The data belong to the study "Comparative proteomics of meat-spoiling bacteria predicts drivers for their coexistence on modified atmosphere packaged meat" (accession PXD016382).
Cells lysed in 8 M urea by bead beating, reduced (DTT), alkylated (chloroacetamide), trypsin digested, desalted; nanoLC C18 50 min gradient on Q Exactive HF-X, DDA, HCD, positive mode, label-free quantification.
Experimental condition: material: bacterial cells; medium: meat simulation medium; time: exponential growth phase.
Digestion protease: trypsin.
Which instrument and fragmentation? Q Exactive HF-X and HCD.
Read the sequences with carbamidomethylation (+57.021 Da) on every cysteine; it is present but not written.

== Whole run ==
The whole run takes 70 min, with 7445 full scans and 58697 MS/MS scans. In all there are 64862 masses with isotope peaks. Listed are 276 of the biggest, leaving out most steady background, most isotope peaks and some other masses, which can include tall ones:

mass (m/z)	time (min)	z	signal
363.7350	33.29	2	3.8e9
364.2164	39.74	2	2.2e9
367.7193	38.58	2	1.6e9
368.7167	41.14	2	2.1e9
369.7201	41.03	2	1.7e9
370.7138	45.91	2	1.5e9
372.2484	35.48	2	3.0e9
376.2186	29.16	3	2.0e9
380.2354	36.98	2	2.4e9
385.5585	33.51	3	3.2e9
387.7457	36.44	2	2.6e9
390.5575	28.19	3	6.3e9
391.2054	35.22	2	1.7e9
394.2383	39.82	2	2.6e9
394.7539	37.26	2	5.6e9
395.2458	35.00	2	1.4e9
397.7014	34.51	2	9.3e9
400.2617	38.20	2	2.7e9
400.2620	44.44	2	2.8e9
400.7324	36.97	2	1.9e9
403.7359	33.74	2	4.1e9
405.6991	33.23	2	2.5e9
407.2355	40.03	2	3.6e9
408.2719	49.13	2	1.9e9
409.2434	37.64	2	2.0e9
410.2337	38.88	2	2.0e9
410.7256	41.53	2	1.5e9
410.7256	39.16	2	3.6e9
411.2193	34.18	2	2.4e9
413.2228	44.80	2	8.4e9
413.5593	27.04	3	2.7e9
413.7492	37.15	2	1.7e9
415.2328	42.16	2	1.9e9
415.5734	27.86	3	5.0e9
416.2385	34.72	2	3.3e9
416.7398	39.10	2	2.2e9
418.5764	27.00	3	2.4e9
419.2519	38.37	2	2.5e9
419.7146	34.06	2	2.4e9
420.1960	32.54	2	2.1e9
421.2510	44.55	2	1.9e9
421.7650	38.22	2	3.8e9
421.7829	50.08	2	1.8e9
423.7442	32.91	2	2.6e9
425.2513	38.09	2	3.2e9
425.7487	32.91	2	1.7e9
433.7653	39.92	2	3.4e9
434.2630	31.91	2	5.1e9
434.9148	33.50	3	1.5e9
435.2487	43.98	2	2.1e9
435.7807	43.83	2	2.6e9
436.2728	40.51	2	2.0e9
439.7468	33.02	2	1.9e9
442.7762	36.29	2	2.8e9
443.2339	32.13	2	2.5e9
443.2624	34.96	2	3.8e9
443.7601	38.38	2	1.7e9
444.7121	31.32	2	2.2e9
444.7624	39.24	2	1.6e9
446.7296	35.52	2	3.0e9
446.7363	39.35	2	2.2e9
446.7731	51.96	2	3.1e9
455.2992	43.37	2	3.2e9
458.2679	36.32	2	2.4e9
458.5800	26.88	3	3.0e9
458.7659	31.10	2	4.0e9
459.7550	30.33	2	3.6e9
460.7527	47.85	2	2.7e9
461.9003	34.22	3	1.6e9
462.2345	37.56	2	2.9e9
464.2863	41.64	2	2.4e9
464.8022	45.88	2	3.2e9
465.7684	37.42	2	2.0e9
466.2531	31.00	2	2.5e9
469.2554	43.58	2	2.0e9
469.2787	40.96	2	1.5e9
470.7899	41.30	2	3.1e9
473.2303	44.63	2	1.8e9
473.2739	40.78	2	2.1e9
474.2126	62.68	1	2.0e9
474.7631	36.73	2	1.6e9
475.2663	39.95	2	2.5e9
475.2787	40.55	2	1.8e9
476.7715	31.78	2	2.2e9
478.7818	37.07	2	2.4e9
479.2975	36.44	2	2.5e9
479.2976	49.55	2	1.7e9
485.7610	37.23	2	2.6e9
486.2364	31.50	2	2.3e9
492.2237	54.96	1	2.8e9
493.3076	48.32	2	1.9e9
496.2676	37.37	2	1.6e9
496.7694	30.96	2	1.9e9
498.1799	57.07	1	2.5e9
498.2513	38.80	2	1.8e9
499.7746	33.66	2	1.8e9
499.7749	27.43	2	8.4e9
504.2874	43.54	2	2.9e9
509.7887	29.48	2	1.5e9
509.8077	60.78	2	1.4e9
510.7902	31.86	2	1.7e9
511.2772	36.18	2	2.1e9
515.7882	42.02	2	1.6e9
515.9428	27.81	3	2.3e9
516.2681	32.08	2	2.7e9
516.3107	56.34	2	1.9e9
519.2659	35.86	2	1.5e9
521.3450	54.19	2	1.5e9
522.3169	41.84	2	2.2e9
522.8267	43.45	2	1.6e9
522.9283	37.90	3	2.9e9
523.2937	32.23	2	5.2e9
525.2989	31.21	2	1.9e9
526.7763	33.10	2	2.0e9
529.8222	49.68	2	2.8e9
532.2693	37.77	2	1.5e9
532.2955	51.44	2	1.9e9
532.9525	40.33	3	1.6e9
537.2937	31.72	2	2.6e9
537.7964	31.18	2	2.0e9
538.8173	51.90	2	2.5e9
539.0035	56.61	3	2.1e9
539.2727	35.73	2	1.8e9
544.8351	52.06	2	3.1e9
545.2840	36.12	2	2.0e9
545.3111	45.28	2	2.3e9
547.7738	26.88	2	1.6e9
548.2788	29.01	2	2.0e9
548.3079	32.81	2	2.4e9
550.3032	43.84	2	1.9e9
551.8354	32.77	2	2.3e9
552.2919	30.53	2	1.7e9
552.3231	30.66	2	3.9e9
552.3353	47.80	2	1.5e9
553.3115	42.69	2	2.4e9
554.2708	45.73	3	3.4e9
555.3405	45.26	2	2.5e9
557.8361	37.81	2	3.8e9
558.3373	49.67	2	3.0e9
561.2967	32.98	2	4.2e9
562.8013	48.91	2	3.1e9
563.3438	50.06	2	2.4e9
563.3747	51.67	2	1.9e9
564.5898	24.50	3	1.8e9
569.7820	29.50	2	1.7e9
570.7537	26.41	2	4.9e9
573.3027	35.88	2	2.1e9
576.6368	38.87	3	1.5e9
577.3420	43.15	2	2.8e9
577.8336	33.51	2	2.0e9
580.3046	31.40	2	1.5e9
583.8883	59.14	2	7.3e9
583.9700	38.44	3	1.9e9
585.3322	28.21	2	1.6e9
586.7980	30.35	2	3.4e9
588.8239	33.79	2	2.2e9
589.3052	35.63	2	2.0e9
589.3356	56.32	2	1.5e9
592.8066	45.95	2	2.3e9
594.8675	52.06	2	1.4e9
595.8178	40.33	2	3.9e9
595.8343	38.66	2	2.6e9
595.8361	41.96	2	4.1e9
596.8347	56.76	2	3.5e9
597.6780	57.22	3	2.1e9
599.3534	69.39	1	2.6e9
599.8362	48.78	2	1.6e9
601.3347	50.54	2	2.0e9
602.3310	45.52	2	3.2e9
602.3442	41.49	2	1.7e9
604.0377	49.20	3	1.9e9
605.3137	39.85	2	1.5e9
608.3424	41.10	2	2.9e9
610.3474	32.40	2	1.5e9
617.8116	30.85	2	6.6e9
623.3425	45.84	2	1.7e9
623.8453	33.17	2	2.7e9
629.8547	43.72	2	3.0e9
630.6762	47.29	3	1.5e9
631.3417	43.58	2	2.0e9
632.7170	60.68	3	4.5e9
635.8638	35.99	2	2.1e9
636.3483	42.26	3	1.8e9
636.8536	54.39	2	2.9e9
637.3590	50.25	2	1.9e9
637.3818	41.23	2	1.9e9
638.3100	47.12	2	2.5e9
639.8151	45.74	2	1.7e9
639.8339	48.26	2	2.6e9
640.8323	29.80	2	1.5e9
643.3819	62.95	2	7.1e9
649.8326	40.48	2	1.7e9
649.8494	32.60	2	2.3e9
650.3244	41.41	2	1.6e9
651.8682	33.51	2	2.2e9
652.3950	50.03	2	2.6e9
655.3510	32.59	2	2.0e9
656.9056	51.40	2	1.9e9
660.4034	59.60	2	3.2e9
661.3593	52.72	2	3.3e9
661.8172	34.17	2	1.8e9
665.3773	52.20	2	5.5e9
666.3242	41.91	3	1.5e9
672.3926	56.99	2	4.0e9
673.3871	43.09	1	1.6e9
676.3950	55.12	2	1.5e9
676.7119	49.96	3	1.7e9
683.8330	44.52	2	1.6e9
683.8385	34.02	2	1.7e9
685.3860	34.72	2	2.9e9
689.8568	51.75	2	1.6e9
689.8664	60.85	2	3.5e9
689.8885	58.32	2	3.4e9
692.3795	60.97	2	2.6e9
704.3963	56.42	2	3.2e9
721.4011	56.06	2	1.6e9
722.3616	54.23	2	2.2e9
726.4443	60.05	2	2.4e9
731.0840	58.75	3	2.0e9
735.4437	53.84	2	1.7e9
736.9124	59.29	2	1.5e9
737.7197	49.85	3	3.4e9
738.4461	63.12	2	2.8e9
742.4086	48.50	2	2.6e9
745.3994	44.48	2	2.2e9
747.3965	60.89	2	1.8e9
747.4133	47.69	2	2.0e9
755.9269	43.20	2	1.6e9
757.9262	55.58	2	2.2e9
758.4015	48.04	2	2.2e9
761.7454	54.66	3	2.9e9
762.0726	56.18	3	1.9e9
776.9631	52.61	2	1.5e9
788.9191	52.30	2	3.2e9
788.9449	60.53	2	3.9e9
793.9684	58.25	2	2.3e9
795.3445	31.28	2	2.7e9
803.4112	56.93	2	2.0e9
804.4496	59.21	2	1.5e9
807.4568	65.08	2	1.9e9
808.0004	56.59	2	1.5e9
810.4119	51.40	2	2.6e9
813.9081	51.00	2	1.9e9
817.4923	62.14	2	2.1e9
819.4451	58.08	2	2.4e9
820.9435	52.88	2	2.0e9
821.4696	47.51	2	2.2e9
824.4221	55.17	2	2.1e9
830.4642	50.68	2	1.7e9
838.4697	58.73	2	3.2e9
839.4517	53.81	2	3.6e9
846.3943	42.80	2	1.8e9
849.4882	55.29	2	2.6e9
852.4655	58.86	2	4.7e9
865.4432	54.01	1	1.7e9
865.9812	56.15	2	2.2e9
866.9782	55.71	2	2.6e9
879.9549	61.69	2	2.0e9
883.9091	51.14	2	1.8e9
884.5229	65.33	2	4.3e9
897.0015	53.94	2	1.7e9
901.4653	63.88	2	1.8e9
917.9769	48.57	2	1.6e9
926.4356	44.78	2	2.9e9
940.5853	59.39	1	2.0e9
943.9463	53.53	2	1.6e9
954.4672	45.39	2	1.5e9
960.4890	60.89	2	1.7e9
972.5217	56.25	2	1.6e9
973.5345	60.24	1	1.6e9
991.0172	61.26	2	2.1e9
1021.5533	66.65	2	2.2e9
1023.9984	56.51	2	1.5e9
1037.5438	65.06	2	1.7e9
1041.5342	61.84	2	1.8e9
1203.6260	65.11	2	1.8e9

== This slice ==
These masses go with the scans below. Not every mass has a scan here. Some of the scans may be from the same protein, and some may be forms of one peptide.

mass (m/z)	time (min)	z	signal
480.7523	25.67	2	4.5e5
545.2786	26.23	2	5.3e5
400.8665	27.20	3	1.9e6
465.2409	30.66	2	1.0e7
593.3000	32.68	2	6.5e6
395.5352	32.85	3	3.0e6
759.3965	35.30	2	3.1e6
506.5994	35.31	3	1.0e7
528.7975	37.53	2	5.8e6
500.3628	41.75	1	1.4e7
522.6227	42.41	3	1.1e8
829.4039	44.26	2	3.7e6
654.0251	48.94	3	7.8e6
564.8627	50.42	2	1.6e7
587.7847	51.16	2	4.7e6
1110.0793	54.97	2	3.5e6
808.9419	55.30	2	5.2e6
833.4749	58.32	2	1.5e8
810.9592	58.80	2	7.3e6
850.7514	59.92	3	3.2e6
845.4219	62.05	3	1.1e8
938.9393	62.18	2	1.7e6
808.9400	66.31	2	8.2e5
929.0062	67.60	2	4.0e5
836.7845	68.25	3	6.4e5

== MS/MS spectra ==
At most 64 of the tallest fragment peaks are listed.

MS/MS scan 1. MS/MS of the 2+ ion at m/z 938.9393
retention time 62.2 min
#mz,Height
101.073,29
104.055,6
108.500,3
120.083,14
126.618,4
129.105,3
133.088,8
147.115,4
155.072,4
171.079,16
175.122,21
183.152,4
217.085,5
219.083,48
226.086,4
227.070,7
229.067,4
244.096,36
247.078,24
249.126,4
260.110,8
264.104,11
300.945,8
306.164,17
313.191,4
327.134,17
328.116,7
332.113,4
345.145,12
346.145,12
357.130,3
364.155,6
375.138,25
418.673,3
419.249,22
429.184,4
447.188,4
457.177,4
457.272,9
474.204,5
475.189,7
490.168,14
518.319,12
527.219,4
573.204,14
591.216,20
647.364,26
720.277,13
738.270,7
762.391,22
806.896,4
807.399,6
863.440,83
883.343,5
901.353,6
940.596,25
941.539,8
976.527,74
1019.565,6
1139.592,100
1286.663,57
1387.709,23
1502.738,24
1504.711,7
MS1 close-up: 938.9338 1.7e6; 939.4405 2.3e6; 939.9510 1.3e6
Fragment annotation: {"175.12": "y1+", "306.16": "y2+", "419.25": "y3+", "518.32": "y4+", "647.36": "y5+", "762.39": "y6+", "863.44": "y7+", "976.53": "y8+", "1139.59": "y9+", "1286.66": "y10+", "1387.71": "y11+", "1502.74": "y12+", "247.08": "b2+", "375.14": "b3+", "490.17": "b4+", "591.22": "b5+", "901.35": "b7+", "806.90": "y13-H2O++", "229.07": "b2-H2O+", "357.13": "b3-H2O+", "573.20": "b5-H2O+", "720.28": "b6-H2O+", "883.34": "b7-H2O+", "219.08": "a2+", "217.09": "int(DT)", "244.10": "int(QD)", "249.13": "int(TF)", "260.11": "int(MQ)", "327.13": "int(QDT-H2O)", "345.15": "int(QDT)", "346.15": "int(DTF-H2O)", "364.16": "int(DTF)", "527.22": "int(DTFY)", "101.07": "imm Q", "104.06": "imm M", "120.08": "imm F", "807.40": "y13-H2O++ isotope"}
Top hit: DMQDTFYITDEVLMR [99%]
Protein: Phenylalanine--tRNA ligase alpha subunit (pheS, A0A1D2K9T7)

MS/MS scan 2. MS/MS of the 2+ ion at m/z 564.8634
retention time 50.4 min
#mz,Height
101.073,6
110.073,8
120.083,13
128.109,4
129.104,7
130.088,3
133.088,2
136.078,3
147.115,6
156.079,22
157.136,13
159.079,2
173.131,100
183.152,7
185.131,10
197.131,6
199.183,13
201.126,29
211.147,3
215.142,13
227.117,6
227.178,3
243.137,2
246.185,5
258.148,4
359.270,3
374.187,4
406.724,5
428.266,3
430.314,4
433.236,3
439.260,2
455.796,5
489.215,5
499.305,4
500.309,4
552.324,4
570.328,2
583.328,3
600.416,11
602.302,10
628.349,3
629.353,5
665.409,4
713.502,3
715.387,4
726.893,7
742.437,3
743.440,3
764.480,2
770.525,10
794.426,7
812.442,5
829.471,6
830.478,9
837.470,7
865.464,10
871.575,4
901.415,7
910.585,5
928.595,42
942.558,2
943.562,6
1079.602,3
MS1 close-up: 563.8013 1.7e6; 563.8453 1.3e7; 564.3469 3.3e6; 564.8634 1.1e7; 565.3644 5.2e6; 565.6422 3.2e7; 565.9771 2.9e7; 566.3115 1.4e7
Fragment annotation: {"147.12": "y1+", "246.19": "y2+", "359.27": "y3+", "600.42": "y6+", "713.50": "y7+", "770.53": "y8+", "871.58": "y9+", "928.60": "y10+", "201.13": "b2+", "258.15": "b3+", "129.10": "y1-H2O+", "130.09": "y1-NH3+", "910.59": "y10-H2O+", "455.80": "y10-H2O++", "173.13": "a2+", "157.14": "int(LA-CO)", "159.08": "int(GT)", "185.13": "int(LA)"}
Top hit: TVGTGIGLAIVK [99%]
Protein: histidine kinase (CNY62_09750, A0A1D2KP12)

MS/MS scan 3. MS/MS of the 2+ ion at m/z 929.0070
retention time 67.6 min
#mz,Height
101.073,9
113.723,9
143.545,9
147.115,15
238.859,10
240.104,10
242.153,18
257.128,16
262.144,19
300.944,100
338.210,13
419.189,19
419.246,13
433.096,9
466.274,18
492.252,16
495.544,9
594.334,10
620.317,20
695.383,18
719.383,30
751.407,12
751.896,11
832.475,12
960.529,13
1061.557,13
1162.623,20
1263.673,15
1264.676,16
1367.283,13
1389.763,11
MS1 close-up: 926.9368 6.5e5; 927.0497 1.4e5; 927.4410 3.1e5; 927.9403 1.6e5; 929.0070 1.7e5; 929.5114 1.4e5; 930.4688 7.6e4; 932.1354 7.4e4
Fragment annotation: {"147.12": "y1+", "262.14": "y2+", "492.25": "y4+", "620.32": "y5+", "719.38": "y6+", "832.48": "y7+", "960.53": "y8+", "1061.56": "y9+", "1162.62": "y10+", "1263.67": "y11+", "338.21": "b3+", "466.27": "b4+", "594.33": "b5+", "695.38": "b6+", "751.41": "y13-H2O++", "751.90": "y13-NH3++", "242.15": "int(LQ)", "257.13": "int(QQ)", "101.07": "imm Q", "1264.68": "y11+ isotope"}
Top hit: (pyro)-QLLQQTTTQIVQMVDK [99%]
Protein: histidine kinase (CNY62_09750, A0A1D2KP12)

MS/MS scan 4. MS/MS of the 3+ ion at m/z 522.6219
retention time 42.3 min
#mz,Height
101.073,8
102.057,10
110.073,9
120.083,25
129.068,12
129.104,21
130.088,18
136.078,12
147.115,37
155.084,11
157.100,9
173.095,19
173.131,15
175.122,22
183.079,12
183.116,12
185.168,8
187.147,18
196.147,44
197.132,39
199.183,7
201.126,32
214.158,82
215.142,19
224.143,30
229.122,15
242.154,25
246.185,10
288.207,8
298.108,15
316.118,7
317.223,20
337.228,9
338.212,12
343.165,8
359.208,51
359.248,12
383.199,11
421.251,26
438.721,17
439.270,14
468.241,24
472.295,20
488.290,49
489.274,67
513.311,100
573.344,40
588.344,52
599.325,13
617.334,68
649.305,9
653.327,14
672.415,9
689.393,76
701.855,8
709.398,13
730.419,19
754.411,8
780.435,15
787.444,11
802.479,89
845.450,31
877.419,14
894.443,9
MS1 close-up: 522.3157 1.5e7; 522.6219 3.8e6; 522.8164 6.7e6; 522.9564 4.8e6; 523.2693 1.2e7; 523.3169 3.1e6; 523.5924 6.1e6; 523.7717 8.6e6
Fragment annotation: {"175.12": "y1+", "359.21": "y3+", "472.30": "y4+", "573.34": "y5+", "672.42": "y6+", "787.44": "y7+", "242.15": "b2+", "894.44": "b8+", "224.14": "b2-H2O+", "649.31": "b6-NH3+", "877.42": "b8-NH3+", "438.72": "b8-H2O++", "101.07": "a1+", "214.16": "a2+", "102.06": "imm E", "110.07": "imm H"}
Top hit: QLAHESIDVTLPSR [99%]
Protein: Phenylalanine--tRNA ligase alpha subunit (pheS, A0A1D2K9T7)
Another precursor seems to contribute: QILTVGDAVK, 2+, precursor 522.32. Ions: y1+ 147.12, y2+ 246.19, y3+ 317.22, y5+ 489.27, y6+ 588.34, y7+ 689.39, y8+ 802.48

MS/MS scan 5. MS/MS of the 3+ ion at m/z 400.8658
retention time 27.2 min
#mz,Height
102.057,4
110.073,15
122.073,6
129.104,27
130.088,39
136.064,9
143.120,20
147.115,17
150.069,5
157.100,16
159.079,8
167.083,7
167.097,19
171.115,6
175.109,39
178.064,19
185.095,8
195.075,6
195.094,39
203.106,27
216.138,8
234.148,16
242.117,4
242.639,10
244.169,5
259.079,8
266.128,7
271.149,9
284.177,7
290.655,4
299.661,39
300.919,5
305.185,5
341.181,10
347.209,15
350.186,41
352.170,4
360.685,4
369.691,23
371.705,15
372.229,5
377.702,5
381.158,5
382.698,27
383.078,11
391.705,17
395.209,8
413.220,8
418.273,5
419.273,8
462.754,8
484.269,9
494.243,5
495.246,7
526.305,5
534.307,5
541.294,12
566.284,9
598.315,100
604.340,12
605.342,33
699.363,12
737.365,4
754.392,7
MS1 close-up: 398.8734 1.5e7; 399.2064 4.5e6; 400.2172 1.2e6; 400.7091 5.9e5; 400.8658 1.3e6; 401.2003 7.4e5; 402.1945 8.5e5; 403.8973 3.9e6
Fragment annotation: {"147.12": "y1+", "284.18": "y2+", "413.22": "y3+", "526.31": "y4+", "754.39": "y6+", "377.70": "y6++", "462.75": "y8++", "129.10": "y1-H2O+", "130.09": "y1-NH3+", "395.21": "y3-H2O+", "737.37": "y6-NH3+", "259.08": "b2-H2O+", "102.06": "a1+", "110.07": "imm H"}
Top hit: EM(ox)GINNIEHK [99%]
Protein: DNA phosphorothioation-dependent restriction protein DptF (dptF, A0A1D2LKS2)

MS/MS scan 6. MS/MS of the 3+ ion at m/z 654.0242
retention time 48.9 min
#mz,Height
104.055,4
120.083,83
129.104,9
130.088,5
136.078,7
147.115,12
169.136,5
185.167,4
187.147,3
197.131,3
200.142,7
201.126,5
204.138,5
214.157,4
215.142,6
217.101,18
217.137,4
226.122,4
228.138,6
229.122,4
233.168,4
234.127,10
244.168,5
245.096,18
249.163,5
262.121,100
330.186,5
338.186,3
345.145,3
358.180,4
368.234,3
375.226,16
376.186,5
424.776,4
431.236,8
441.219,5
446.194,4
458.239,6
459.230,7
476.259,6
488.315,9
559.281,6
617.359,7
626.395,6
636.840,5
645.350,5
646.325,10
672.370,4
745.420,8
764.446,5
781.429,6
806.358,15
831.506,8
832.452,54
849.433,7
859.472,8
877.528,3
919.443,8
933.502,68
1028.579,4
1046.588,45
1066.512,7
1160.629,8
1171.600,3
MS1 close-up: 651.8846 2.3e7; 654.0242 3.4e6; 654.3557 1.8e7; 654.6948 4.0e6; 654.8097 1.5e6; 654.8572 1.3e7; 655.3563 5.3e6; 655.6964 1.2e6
Fragment annotation: {"147.12": "y1+", "204.14": "y2+", "376.19": "y4+", "646.33": "y7+", "806.36": "y8+", "919.44": "y9+", "1066.51": "y10+", "129.10": "y1-H2O+", "130.09": "y1-NH3+", "358.18": "y4-H2O+", "764.45": "b7-NH3+", "877.53": "b8-NH3+", "214.16": "a2+", "120.08": "imm F"}
Top hit: QLSKPQVLFLCGNVGDGK [90%]
Protein: DNA phosphorothioation-dependent restriction protein DptF (dptF, A0A1D2LKS2)

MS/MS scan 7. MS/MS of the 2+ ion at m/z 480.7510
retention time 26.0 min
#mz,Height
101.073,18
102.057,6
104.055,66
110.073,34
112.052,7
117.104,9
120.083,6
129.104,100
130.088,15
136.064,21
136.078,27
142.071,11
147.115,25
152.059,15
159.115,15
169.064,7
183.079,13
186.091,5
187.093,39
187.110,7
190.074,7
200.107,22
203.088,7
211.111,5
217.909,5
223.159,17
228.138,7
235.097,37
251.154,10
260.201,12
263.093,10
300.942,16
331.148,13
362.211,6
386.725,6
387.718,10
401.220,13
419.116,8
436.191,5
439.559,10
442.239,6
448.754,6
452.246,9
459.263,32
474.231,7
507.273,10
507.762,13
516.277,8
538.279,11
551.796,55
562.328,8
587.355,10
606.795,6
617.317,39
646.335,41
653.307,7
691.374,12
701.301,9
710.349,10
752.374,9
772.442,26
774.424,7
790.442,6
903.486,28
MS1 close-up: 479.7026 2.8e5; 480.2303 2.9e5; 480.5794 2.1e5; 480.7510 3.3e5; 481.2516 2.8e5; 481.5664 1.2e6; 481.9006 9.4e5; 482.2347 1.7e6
Fragment annotation: {"147.12": "y1+", "260.20": "y2+", "710.35": "y6+", "251.15": "b2+", "701.30": "b6+", "129.10": "y1-H2O+", "130.09": "y1-NH3+", "223.16": "a2+", "448.75": "p-CH4SO++", "104.06": "imm M", "110.07": "imm H"}
Top hit: HITM(ox)SDLK [90%]
Protein: Phenylalanine--tRNA ligase alpha subunit (pheS, A0A1D2K9T7)

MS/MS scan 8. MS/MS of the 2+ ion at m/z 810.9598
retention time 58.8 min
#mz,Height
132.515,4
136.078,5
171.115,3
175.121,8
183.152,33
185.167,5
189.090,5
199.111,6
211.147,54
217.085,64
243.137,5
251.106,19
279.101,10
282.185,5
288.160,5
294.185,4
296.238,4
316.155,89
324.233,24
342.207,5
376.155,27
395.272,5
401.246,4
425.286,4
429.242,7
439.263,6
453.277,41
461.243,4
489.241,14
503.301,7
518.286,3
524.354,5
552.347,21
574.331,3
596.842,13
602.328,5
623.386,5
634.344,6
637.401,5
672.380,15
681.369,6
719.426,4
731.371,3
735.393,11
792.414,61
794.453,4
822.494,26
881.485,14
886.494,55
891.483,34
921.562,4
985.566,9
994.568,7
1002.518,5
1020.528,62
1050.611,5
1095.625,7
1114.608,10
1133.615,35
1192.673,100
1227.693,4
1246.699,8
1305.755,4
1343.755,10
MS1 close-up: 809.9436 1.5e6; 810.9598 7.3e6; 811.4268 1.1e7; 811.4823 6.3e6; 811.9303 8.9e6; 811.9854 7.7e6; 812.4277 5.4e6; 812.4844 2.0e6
Fragment annotation: {"175.12": "y1+", "681.37": "y5+", "794.45": "y6+", "881.49": "y7+", "994.57": "y8+", "1095.63": "y9+", "1192.67": "y10+", "596.84": "y10++", "1305.76": "y11+", "217.09": "b2+", "316.16": "b3+", "429.24": "b4+", "189.09": "a2+", "288.16": "a3+", "401.25": "a4+", "342.21": "int(EVI)", "439.26": "int(EVIP)", "136.08": "imm Y"}
Top hit: SEVIPTISLTEIYR [99%]
Protein: ATP-dependent RecD2 DNA helicase (recD2, A0A1D2LFR3)
Another precursor seems to contribute: DYPLIEVGTMTLNR, 2+, precursor 811.43. Ions: b2+ 279.10, b3+ 376.16, b4+ 489.24, y4+ 503.30, b5+ 602.33, y5+ 634.34, b6+ 731.37, y6+ 735.39, y7+ 792.41, y8+ 891.48, y9+ 1020.53, y10+ 1133.62, y11+ 1246.70, y12+ 1343.76

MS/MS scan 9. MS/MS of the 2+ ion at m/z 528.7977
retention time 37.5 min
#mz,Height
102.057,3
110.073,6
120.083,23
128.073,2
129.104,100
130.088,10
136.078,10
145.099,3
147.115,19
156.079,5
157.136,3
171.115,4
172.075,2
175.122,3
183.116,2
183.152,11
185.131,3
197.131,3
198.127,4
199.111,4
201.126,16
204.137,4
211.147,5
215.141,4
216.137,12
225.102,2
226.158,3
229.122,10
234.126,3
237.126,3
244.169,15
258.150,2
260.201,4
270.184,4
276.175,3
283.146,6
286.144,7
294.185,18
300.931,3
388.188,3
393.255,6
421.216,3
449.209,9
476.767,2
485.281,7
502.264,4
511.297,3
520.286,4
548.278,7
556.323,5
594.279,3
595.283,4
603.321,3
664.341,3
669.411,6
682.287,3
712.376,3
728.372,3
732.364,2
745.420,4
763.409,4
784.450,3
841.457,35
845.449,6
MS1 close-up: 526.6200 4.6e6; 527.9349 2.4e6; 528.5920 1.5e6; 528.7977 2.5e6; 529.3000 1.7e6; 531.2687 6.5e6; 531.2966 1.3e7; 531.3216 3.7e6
Fragment annotation: {"147.12": "y1+", "294.19": "y2+", "393.26": "y3+", "556.32": "y4+", "669.41": "y5+", "841.46": "y7+", "485.28": "y8++", "216.14": "b2+", "388.19": "b4+", "664.34": "b6+", "763.41": "b7+", "129.10": "y1-H2O+", "130.09": "y1-NH3+", "276.18": "y2-H2O+", "476.77": "y8-NH3++", "198.13": "b2-H2O+", "199.11": "b2-NH3+", "520.29": "p-NH3++", "286.14": "int(GDI)", "449.21": "int(GDIY)", "120.08": "imm F", "136.08": "imm Y"}
Top hit: SKGDIYVFK [99%]
Protein: histidine kinase (CNY62_09750, A0A1D2KP12)

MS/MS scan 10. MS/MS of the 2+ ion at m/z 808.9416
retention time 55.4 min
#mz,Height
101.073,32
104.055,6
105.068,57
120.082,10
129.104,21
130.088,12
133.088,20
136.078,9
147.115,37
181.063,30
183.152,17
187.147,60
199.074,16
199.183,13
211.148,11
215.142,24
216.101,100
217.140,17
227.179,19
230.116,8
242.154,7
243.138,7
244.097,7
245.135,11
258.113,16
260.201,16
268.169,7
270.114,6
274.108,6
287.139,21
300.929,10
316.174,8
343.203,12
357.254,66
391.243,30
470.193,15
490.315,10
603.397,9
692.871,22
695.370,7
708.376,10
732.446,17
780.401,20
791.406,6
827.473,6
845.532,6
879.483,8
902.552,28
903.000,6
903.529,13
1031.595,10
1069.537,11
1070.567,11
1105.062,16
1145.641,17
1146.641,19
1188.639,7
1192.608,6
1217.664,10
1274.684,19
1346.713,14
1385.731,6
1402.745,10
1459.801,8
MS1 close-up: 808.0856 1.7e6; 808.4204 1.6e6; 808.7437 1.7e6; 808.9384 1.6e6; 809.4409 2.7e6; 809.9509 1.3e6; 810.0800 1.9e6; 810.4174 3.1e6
Fragment annotation: {"147.12": "y1+", "260.20": "y2+", "391.24": "y3+", "490.32": "y4+", "603.40": "y5+", "732.45": "y6+", "845.53": "y7+", "902.55": "y8+", "1031.60": "y9+", "1145.64": "y10+", "1274.68": "y11+", "1402.75": "y12+", "215.14": "b2+", "343.20": "b3+", "129.10": "y1-H2O+", "130.09": "y1-NH3+", "1385.73": "y12-NH3+", "692.87": "y12-H2O++", "187.15": "a2+", "101.07": "imm Q", "104.06": "imm M", "1146.64": "y10+ isotope"}
Top hit: TLQENEGIELVMIK [99%]
Protein: ATP-dependent RecD2 DNA helicase (recD2, A0A1D2LFR3)

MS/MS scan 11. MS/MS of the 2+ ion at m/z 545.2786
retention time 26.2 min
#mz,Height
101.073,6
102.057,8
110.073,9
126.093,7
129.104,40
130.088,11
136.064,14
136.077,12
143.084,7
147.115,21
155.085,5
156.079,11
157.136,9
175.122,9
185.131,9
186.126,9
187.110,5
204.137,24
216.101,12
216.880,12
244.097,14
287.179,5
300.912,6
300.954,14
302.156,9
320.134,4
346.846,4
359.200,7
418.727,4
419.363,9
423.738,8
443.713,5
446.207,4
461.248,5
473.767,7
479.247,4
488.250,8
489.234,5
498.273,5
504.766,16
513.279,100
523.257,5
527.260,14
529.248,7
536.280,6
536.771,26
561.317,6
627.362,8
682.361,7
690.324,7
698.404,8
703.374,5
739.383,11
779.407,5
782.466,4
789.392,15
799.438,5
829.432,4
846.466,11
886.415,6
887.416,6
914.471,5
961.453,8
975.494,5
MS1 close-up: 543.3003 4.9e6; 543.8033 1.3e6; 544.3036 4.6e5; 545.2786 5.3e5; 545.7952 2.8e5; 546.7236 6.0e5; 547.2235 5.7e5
Fragment annotation: {"147.12": "y1+", "204.14": "y2+", "561.32": "y5+", "359.20": "y6++", "846.47": "y7+", "423.74": "y7++", "975.49": "y8+", "488.25": "y8++", "244.10": "b2+", "529.25": "b4+", "739.38": "b6+", "886.42": "b7+", "443.71": "b7++", "129.10": "y1-H2O+", "130.09": "y1-NH3+", "186.13": "y2-H2O+", "187.11": "y2-NH3+", "782.47": "y7-CH4SO+", "829.43": "y7-NH3+", "479.25": "y8-H2O++", "216.10": "a2+", "513.28": "p-CH4SO++", "536.28": "p-H2O++", "536.77": "p-NH3++", "102.06": "imm E", "887.42": "b7+ isotope"}
Top hit: NEERPLM(ox)GK [99%]
Protein: Phenylalanine--tRNA ligase alpha subunit (pheS, A0A1D2K9T7)

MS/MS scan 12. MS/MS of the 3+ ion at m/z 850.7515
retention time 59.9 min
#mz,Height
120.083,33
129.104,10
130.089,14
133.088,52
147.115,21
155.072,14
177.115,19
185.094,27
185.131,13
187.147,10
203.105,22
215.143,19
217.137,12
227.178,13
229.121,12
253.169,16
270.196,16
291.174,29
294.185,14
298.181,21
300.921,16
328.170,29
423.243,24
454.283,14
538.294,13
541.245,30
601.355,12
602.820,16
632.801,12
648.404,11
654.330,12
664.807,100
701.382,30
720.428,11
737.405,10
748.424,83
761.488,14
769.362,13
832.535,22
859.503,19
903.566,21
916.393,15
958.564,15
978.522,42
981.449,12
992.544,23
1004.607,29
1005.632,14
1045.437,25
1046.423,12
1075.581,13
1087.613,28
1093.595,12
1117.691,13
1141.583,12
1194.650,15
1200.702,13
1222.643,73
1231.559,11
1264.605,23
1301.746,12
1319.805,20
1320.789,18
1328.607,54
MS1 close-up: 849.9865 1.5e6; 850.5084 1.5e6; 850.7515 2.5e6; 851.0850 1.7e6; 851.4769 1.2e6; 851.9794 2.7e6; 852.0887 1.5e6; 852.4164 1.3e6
Fragment annotation: {"147.12": "y1+", "294.19": "y2+", "541.25": "y4+", "654.33": "y5+", "769.36": "y6+", "916.39": "y7+", "1045.44": "y8+", "1231.56": "y10+", "1328.61": "y11+", "664.81": "y11++", "270.20": "b2+", "454.28": "b4+", "601.36": "b5+", "748.42": "b6+", "423.24": "b7++", "992.54": "b8+", "1093.60": "b9+", "1222.64": "b10+", "129.10": "y1-H2O+", "130.09": "y1-NH3+", "981.45": "y8-CH4SO+", "1264.61": "y11-CH4SO+", "632.80": "y11-CH4SO++", "253.17": "b2-NH3+", "1075.58": "b9-H2O+", "538.29": "b9-H2O++", "602.82": "b10-H2O++", "720.43": "a6+", "1194.65": "a10+", "185.09": "int(PS)", "229.12": "int(VE)", "120.08": "imm F"}
Top hit: LRPSFFPFTEPSVEM(ox)DISCFK [99%]
Protein: Phenylalanine--tRNA ligase alpha subunit (pheS, A0A1D2K9T7)
Another precursor seems to contribute: ITDATLEVSQLIEAAK, 2+, precursor 851.48. Ions: b2+ 215.14, y8+ 859.50, y9+ 958.56, y10+ 1087.61, y11+ 1200.70, y12+ 1301.75

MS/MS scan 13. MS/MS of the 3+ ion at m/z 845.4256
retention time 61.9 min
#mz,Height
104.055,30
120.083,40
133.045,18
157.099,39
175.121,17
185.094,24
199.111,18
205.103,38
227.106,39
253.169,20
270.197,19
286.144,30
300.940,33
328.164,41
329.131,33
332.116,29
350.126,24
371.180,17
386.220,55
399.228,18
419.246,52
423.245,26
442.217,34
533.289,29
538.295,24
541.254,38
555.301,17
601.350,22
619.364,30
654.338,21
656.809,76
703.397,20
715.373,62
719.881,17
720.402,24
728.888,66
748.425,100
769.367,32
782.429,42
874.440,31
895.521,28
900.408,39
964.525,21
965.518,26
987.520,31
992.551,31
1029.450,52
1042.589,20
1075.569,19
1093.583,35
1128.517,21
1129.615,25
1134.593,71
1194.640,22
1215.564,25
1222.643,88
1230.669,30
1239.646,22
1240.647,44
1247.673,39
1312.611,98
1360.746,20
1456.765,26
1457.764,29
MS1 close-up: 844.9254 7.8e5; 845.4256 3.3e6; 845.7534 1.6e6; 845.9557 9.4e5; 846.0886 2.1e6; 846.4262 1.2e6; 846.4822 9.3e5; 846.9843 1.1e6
Compared with scan 12, this peptide measures about 15.98 Da lighter. Recurring here: scan 12's b5+, b6+, b7++, b8+, b10+, y4+, y5+ and y6+. Moved by the same mass, divided by the ion's charge: that scan's y7+ to 900.41, y8+ to 1029.45, y10+ to 1215.56, y11+ to 1312.61, y11++ to 656.81.
Fragment annotation: {"541.25": "y4+", "654.34": "y5+", "769.37": "y6+", "900.41": "y7+", "1029.45": "y8+", "1128.52": "y9+", "1215.56": "y10+", "1312.61": "y11+", "656.81": "y11++", "270.20": "b2+", "601.35": "b5+", "748.43": "b6+", "423.25": "b7++", "992.55": "b8+", "1222.64": "b10+", "253.17": "b2-NH3+", "175.12": "b3-H2O++", "538.30": "b9-H2O++", "874.44": "b15-H2O++", "104.06": "imm M", "120.08": "imm F", "133.05": "imm C(cam)"}
Top hit: LRPSFFPFTEPSVEMDISCFK [90%]
Protein: Phenylalanine--tRNA ligase alpha subunit (pheS, A0A1D2K9T7)
Another precursor seems to contribute: MSMVFQNFGLFPNR, 2+, precursor 844.42. Ions: b3+ 350.13, y3+ 386.22, y4+ 533.29, y6+ 703.40, y10+ 1239.65

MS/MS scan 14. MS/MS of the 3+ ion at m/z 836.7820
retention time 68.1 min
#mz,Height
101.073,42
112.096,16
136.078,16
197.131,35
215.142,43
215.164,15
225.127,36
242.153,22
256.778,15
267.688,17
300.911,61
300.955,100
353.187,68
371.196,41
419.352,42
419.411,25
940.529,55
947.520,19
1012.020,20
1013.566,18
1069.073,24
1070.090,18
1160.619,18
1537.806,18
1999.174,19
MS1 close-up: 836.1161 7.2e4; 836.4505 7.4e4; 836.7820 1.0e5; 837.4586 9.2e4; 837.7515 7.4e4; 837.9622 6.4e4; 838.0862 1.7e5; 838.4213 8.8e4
Fragment annotation: no assignments
Top hit: no confident match

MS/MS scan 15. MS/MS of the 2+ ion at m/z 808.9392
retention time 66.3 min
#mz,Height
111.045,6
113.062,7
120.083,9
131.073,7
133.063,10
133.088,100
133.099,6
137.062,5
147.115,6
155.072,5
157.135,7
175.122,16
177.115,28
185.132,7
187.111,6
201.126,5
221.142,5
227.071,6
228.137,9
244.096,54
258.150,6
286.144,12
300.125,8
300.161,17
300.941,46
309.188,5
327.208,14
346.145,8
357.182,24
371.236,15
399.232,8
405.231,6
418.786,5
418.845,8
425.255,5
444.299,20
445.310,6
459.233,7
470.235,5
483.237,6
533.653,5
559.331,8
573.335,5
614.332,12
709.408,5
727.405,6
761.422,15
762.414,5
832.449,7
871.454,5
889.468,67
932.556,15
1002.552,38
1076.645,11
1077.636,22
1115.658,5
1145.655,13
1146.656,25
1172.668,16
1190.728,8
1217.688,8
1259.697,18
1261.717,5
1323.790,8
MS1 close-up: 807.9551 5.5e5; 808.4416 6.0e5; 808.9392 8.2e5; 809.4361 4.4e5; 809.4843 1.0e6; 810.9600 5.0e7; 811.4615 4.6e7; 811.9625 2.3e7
Fragment annotation: {"175.12": "y1+", "444.30": "y4+", "559.33": "y5+", "832.45": "y8+", "889.47": "y9+", "1002.55": "y10+", "1172.67": "y12+", "1259.70": "y13+", "244.10": "b2+", "357.18": "b3+", "727.41": "b7+", "871.45": "y9-H2O+", "227.07": "b2-NH3+", "258.15": "int(LSG)", "371.24": "int(LSGL)"}
Top hit: DQLSGLLGAMADGVIR via the M+1 peak [99%]
Protein: histidine kinase (CNY62_09750, A0A1D2KP12)

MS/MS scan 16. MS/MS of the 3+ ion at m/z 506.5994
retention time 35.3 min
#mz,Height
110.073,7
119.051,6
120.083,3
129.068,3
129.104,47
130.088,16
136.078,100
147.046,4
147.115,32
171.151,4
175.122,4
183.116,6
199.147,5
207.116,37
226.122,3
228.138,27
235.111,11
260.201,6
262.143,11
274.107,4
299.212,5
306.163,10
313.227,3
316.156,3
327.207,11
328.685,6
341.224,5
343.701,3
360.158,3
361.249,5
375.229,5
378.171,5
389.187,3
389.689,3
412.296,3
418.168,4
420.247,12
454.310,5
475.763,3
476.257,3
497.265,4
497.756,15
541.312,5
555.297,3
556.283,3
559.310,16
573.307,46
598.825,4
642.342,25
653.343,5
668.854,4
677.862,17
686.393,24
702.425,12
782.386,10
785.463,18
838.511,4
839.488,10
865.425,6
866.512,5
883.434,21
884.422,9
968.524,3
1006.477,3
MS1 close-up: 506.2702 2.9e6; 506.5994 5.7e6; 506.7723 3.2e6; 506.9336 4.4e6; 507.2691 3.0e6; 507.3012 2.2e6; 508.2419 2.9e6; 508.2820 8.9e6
Fragment annotation: {"147.12": "y1+", "260.20": "y2+", "361.25": "y3+", "702.43": "y7+", "839.49": "y8+", "420.25": "y8++", "968.52": "y9+", "541.31": "y10++", "598.83": "y11++", "642.34": "y12++", "677.86": "y13++", "235.11": "b2+", "129.10": "y1-H2O+", "130.09": "y1-NH3+", "475.76": "y9-H2O++", "476.26": "y9-NH3++", "668.85": "y13-H2O++", "207.12": "a2+", "228.14": "int(QV)", "274.11": "int(ASD)", "316.16": "int(SDL)", "110.07": "imm H", "136.08": "imm Y"}
Top hit: YASDLEHGGQVTIK [99%]
Protein: histidine kinase (CNY62_09750, A0A1D2KP12)
Another precursor seems to contribute: KTEFMLDK, 2+, precursor 506.27. Ions: y2+ 262.14, y3+ 375.23, y5+ 653.34, y6+ 782.39, b7+ 865.43, y7+ 883.43

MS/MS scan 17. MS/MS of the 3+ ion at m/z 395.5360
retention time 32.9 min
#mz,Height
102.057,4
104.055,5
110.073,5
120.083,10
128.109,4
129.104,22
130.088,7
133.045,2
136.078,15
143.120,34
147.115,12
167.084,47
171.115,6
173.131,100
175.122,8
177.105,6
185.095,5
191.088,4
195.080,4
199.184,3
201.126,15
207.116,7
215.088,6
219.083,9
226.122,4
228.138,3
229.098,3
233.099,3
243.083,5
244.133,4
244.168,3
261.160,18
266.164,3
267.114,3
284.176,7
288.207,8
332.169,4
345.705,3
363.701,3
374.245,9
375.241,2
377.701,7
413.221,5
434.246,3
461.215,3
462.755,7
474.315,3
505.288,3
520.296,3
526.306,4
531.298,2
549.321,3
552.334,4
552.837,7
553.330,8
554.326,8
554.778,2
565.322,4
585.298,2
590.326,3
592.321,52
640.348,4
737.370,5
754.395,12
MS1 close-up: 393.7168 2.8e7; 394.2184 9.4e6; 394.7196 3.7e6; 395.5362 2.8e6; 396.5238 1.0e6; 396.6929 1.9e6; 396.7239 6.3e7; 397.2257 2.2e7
Compared with scan 5, this peptide measures about 15.99 Da lighter. Recurring here: scan 5's y1+, y2+, y3+, y4+, y6+, y6++ and y8++.
Fragment annotation: {"147.12": "y1+", "284.18": "y2+", "413.22": "y3+", "207.12": "y3++", "526.31": "y4+", "640.35": "y5+", "754.40": "y6+", "377.70": "y6++", "434.25": "y7++", "462.76": "y8++", "129.10": "y1-H2O+", "130.09": "y1-NH3+", "266.16": "y2-H2O+", "737.37": "y6-NH3+", "243.08": "b2-H2O+", "102.06": "a1+", "233.10": "a2+", "104.06": "imm M", "110.07": "imm H"}
Top hit: EMGINNIEHK [99%]
Protein: DNA phosphorothioation-dependent restriction protein DptF (dptF, A0A1D2LKS2)

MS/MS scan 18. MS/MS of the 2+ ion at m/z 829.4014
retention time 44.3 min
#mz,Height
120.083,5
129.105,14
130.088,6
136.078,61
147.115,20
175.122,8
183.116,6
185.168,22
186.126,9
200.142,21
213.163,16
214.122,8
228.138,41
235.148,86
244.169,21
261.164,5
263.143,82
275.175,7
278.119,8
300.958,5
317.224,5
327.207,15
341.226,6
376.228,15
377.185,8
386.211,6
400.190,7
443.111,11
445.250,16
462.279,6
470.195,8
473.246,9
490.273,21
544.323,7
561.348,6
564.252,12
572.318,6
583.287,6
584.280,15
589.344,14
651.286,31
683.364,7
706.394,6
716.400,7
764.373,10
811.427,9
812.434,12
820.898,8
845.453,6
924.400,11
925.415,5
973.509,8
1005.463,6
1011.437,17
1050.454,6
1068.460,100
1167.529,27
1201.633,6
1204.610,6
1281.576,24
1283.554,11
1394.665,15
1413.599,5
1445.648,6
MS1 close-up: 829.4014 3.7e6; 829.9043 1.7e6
Fragment annotation: {"147.12": "y1+", "275.18": "y2+", "564.25": "y4+", "651.29": "y5+", "764.37": "y6+", "924.40": "y7+", "1011.44": "y8+", "1068.46": "y9+", "1167.53": "y10+", "1281.58": "y11+", "1394.67": "y12+", "263.14": "b2+", "376.23": "b3+", "490.27": "b4+", "589.34": "b5+", "129.11": "y1-H2O+", "130.09": "y1-NH3+", "386.21": "y3-H2O+", "1050.45": "y9-H2O+", "473.25": "b4-NH3+", "572.32": "b5-NH3+", "235.15": "a2+", "462.28": "a4+", "561.35": "a5+", "185.17": "int(VL-CO)", "186.13": "int(NV-CO)", "200.14": "int(LN-CO)", "213.16": "int(VL)", "214.12": "int(NV)", "228.14": "int(LN)", "327.21": "int(VLN)", "136.08": "imm Y"}
Top hit: YVLNVGSCISCEQK via the M+1 peak [90%]

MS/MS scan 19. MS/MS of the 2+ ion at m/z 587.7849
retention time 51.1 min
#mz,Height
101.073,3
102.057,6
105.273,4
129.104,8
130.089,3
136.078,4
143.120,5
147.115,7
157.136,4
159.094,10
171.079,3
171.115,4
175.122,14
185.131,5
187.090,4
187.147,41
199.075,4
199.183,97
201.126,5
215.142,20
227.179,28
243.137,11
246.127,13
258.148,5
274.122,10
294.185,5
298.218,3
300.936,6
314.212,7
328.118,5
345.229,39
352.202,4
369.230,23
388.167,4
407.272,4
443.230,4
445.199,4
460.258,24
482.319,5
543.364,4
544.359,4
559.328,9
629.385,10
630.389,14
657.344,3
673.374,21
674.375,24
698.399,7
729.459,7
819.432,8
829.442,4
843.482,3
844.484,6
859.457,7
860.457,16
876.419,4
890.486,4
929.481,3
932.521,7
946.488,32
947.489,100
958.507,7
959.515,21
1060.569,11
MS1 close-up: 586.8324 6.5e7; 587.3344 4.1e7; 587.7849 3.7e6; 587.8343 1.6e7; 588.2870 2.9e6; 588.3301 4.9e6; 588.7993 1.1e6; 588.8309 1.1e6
Fragment annotation: {"147.12": "y1+", "294.19": "y2+", "407.27": "y3+", "698.40": "y5+", "829.44": "y6+", "129.10": "y1-H2O+", "130.09": "y1-NH3+", "199.08": "b2-H2O+", "328.12": "b3-H2O+", "102.06": "a1+", "101.07": "imm Q", "136.08": "imm Y"}
Top hit: ESEMYQLFK [90%]
Protein: Beta-glucoside operon antiterminator (BTBSAS_170015, A0A1D2KEJ8)
Another precursor seems to contribute: TLDDVFIPPR, 2+, precursor 586.83. Ions: y1+ 175.12, b2+ 215.14, y3+ 369.23, b4+ 445.20, y4+ 482.32, y5+ 629.39, y7+ 843.48

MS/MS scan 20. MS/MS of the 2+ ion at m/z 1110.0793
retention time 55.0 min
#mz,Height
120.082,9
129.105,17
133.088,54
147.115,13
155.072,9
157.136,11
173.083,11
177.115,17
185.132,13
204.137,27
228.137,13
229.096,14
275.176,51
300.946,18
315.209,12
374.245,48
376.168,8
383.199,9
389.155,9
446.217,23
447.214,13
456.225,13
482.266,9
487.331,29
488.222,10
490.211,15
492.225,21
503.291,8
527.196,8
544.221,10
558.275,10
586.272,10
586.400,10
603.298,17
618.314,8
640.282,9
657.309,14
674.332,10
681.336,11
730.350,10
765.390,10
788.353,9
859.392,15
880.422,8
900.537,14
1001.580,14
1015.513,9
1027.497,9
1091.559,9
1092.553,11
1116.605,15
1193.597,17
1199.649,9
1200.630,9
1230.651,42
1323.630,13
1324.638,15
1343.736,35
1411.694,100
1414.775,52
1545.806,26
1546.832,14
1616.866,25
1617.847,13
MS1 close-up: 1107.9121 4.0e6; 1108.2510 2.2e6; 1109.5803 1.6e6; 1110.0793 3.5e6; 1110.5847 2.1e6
Fragment annotation: {"147.12": "y1+", "204.14": "y2+", "275.18": "y3+", "374.25": "y4+", "487.33": "y5+", "586.40": "y6+", "1001.58": "y10+", "1116.61": "y11+", "1230.65": "y12+", "1343.74": "y13+", "1414.78": "y14+", "1545.81": "y15+", "1616.87": "y16+", "228.14": "b2+", "456.23": "b4+", "603.30": "b5+", "674.33": "b6+", "129.11": "y1-H2O+", "586.27": "b5-NH3+", "657.31": "b6-NH3+", "788.35": "b7-NH3+", "859.39": "b8-NH3+", "157.14": "int(AL-CO)", "185.13": "int(AL)", "229.10": "int(NN)", "376.17": "int(NNF)", "490.21": "int(NNNF)", "120.08": "imm F"}
Top hit: INNNFAMALNDTGQEVIVAGK [99%]
Protein: Beta-glucoside operon antiterminator (BTBSAS_170015, A0A1D2KEJ8)

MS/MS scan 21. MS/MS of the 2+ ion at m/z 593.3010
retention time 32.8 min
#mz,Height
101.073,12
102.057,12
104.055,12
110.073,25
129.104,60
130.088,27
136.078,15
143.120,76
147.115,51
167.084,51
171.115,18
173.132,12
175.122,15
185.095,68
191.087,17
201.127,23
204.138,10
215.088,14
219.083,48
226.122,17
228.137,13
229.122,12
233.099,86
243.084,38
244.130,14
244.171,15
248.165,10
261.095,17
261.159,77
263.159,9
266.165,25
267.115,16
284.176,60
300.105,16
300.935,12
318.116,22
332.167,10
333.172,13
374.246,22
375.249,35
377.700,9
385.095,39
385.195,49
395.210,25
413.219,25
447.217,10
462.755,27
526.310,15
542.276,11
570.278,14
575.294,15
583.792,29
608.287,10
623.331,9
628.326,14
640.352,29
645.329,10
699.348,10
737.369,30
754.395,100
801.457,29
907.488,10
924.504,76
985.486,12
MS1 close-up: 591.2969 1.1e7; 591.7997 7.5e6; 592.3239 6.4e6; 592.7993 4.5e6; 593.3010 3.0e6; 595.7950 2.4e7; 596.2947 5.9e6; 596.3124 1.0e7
Fragment annotation: {"147.12": "y1+", "284.18": "y2+", "413.22": "y3+", "526.31": "y4+", "640.35": "y5+", "754.40": "y6+", "377.70": "y6++", "924.50": "y8+", "462.76": "y8++", "261.10": "b2+", "318.12": "b3+", "129.10": "y1-H2O+", "130.09": "y1-NH3+", "266.17": "y2-H2O+", "395.21": "y3-H2O+", "737.37": "y6-NH3+", "243.08": "b2-H2O+", "300.11": "b3-H2O+", "102.06": "a1+", "233.10": "a2+", "583.79": "p-H2O++", "143.12": "int(GI-CO)", "171.12": "int(GI)", "228.14": "int(IN)", "267.12": "int(EH)", "104.06": "imm M", "110.07": "imm H"}
Top hit: EMGINNIEHK via the M+1 peak [99%]
Protein: DNA phosphorothioation-dependent restriction protein DptF (dptF, A0A1D2LKS2)

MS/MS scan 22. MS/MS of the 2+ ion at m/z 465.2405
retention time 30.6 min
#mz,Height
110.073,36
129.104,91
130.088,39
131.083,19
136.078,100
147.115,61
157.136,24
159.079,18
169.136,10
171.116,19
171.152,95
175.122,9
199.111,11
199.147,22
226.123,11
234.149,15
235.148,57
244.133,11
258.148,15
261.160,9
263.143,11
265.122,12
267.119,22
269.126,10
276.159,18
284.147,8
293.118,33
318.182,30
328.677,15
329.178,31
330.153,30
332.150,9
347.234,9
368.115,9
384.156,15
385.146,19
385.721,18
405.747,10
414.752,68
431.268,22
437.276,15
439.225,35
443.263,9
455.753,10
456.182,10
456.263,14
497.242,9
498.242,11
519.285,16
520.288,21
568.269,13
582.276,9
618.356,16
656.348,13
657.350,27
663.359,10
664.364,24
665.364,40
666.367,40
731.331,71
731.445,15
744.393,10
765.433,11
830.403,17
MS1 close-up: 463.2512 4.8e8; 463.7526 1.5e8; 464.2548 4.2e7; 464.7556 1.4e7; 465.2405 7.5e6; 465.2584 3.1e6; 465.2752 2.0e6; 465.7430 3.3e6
Fragment annotation: {"147.12": "y1+", "276.16": "y2+", "439.23": "y3+", "568.27": "y4+", "731.33": "y5+", "830.40": "y6+", "199.15": "b2+", "129.10": "y1-H2O+", "130.09": "y1-NH3+", "258.15": "y2-H2O+", "171.15": "a2+", "456.18": "int(YEY)", "136.08": "imm Y"}
Top hit: VVYEYEK [99%]
Protein: DNA phosphorothioation-dependent restriction protein DptF (dptF, A0A1D2LKS2)

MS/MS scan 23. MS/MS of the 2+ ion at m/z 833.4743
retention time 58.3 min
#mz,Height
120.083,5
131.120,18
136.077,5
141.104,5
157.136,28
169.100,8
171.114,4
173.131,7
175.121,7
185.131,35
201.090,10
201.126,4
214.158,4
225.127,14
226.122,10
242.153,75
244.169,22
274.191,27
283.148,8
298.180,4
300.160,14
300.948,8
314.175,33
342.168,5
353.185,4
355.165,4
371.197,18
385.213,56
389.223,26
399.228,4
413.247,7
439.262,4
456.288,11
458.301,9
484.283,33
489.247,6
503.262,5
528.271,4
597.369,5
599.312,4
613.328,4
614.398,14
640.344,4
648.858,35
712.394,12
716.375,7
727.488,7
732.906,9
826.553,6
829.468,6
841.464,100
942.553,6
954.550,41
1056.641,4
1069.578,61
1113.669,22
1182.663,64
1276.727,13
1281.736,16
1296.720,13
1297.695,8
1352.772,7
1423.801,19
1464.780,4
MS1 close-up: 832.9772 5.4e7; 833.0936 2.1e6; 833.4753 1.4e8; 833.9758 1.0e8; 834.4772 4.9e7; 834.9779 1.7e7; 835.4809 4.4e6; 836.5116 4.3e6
Fragment annotation: {"175.12": "y1+", "274.19": "y2+", "389.22": "y3+", "503.26": "y4+", "841.46": "y7+", "954.55": "y8+", "1069.58": "y9+", "1182.66": "y10+", "1281.74": "y11+", "1352.77": "y12+", "185.13": "b2+", "314.18": "b3+", "385.21": "b4+", "484.28": "b5+", "597.37": "b6+", "712.39": "b7+", "1464.78": "y13-NH3+", "157.14": "a2+", "456.29": "a5+", "171.11": "int(AV)", "201.09": "int(EA)", "226.12": "int(PQ)", "300.16": "int(EAV)", "399.23": "int(AVID)", "413.25": "int(IEAV)", "439.26": "int(IDLP)"}
Top hit: AIEAVIDLPQLNDVR [99%]
Protein: Phenylalanine--tRNA ligase alpha subunit (pheS, A0A1D2K9T7)
Another precursor seems to contribute: IQFYGTEVIGVTLPK, 2+, precursor 832.98. Ions: b2+ 242.15, y2+ 244.17, y4+ 458.30, y6+ 614.40, y8+ 826.55, y10+ 1056.64, y11+ 1113.67, y12+ 1276.73, y13+ 1423.80

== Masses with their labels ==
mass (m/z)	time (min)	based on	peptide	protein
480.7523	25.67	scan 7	HITM(ox)SDLK	pheS
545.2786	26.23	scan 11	NEERPLM(ox)GK	pheS
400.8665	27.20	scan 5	EM(ox)GINNIEHK	dptF
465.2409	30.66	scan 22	VVYEYEK	dptF
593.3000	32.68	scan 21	EMGINNIEHK via the M+1 peak	dptF
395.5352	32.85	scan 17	EMGINNIEHK	dptF
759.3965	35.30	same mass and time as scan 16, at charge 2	YASDLEHGGQVTIK	histidine kinase (A0A1D2KP12)
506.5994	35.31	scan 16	YASDLEHGGQVTIK	histidine kinase (A0A1D2KP12)
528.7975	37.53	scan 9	SKGDIYVFK	histidine kinase (A0A1D2KP12)
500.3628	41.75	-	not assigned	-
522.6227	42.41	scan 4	QLAHESIDVTLPSR	pheS
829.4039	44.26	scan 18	YVLNVGSCISCEQK via the M+1 peak	-
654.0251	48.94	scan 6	QLSKPQVLFLCGNVGDGK	dptF
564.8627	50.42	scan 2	TVGTGIGLAIVK	histidine kinase (A0A1D2KP12)
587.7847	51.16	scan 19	ESEMYQLFK	Beta-glucoside operon antiterminator (A0A1D2KEJ8)
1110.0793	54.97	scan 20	INNNFAMALNDTGQEVIVAGK	Beta-glucoside operon antiterminator (A0A1D2KEJ8)
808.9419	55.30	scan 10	TLQENEGIELVMIK	recD2
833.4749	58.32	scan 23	AIEAVIDLPQLNDVR	pheS
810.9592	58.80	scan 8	SEVIPTISLTEIYR	recD2
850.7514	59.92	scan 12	LRPSFFPFTEPSVEM(ox)DISCFK	pheS
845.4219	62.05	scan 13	LRPSFFPFTEPSVEMDISCFK	pheS
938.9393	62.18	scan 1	DMQDTFYITDEVLMR	pheS
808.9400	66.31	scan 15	DQLSGLLGAMADGVIR via the M+1 peak	histidine kinase (A0A1D2KP12)
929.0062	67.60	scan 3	(pyro)-QLLQQTTTQIVQMVDK	histidine kinase (A0A1D2KP12)
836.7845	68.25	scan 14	not assigned	-

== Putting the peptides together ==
- Scans 1, 4, 7, 11, 12, 13 and 23: 6 peptides of Phenylalanine--tRNA ligase alpha subunit (pheS, A0A1D2K9T7). These scans cover residues 16-30, 52-60, 88-101, 155-169, 223-230 and 249-269 of its 347 residues.
- Scans 2, 3, 9, 15 and 16: 5 peptides of histidine kinase (CNY62_09750, A0A1D2KP12). These scans cover residues 45-60, 151-159, 254-269, 495-508 and 551-562 of its 603 residues.
- Scans 5, 6, 17, 21 and 22: 3 peptides of DNA phosphorothioation-dependent restriction protein DptF (dptF, A0A1D2LKS2). These scans cover residues 56-73, 229-238 and 472-478 of its 567 residues.
- Scans 8 and 10: 2 peptides of ATP-dependent RecD2 DNA helicase (recD2, A0A1D2LFR3). These scans cover residues 155-168 and 504-517 of its 792 residues.
- Scans 19 and 20: 2 peptides of Beta-glucoside operon antiterminator (BTBSAS_170015, A0A1D2KEJ8). These scans cover residues 7-27 and 222-230 of its 272 residues.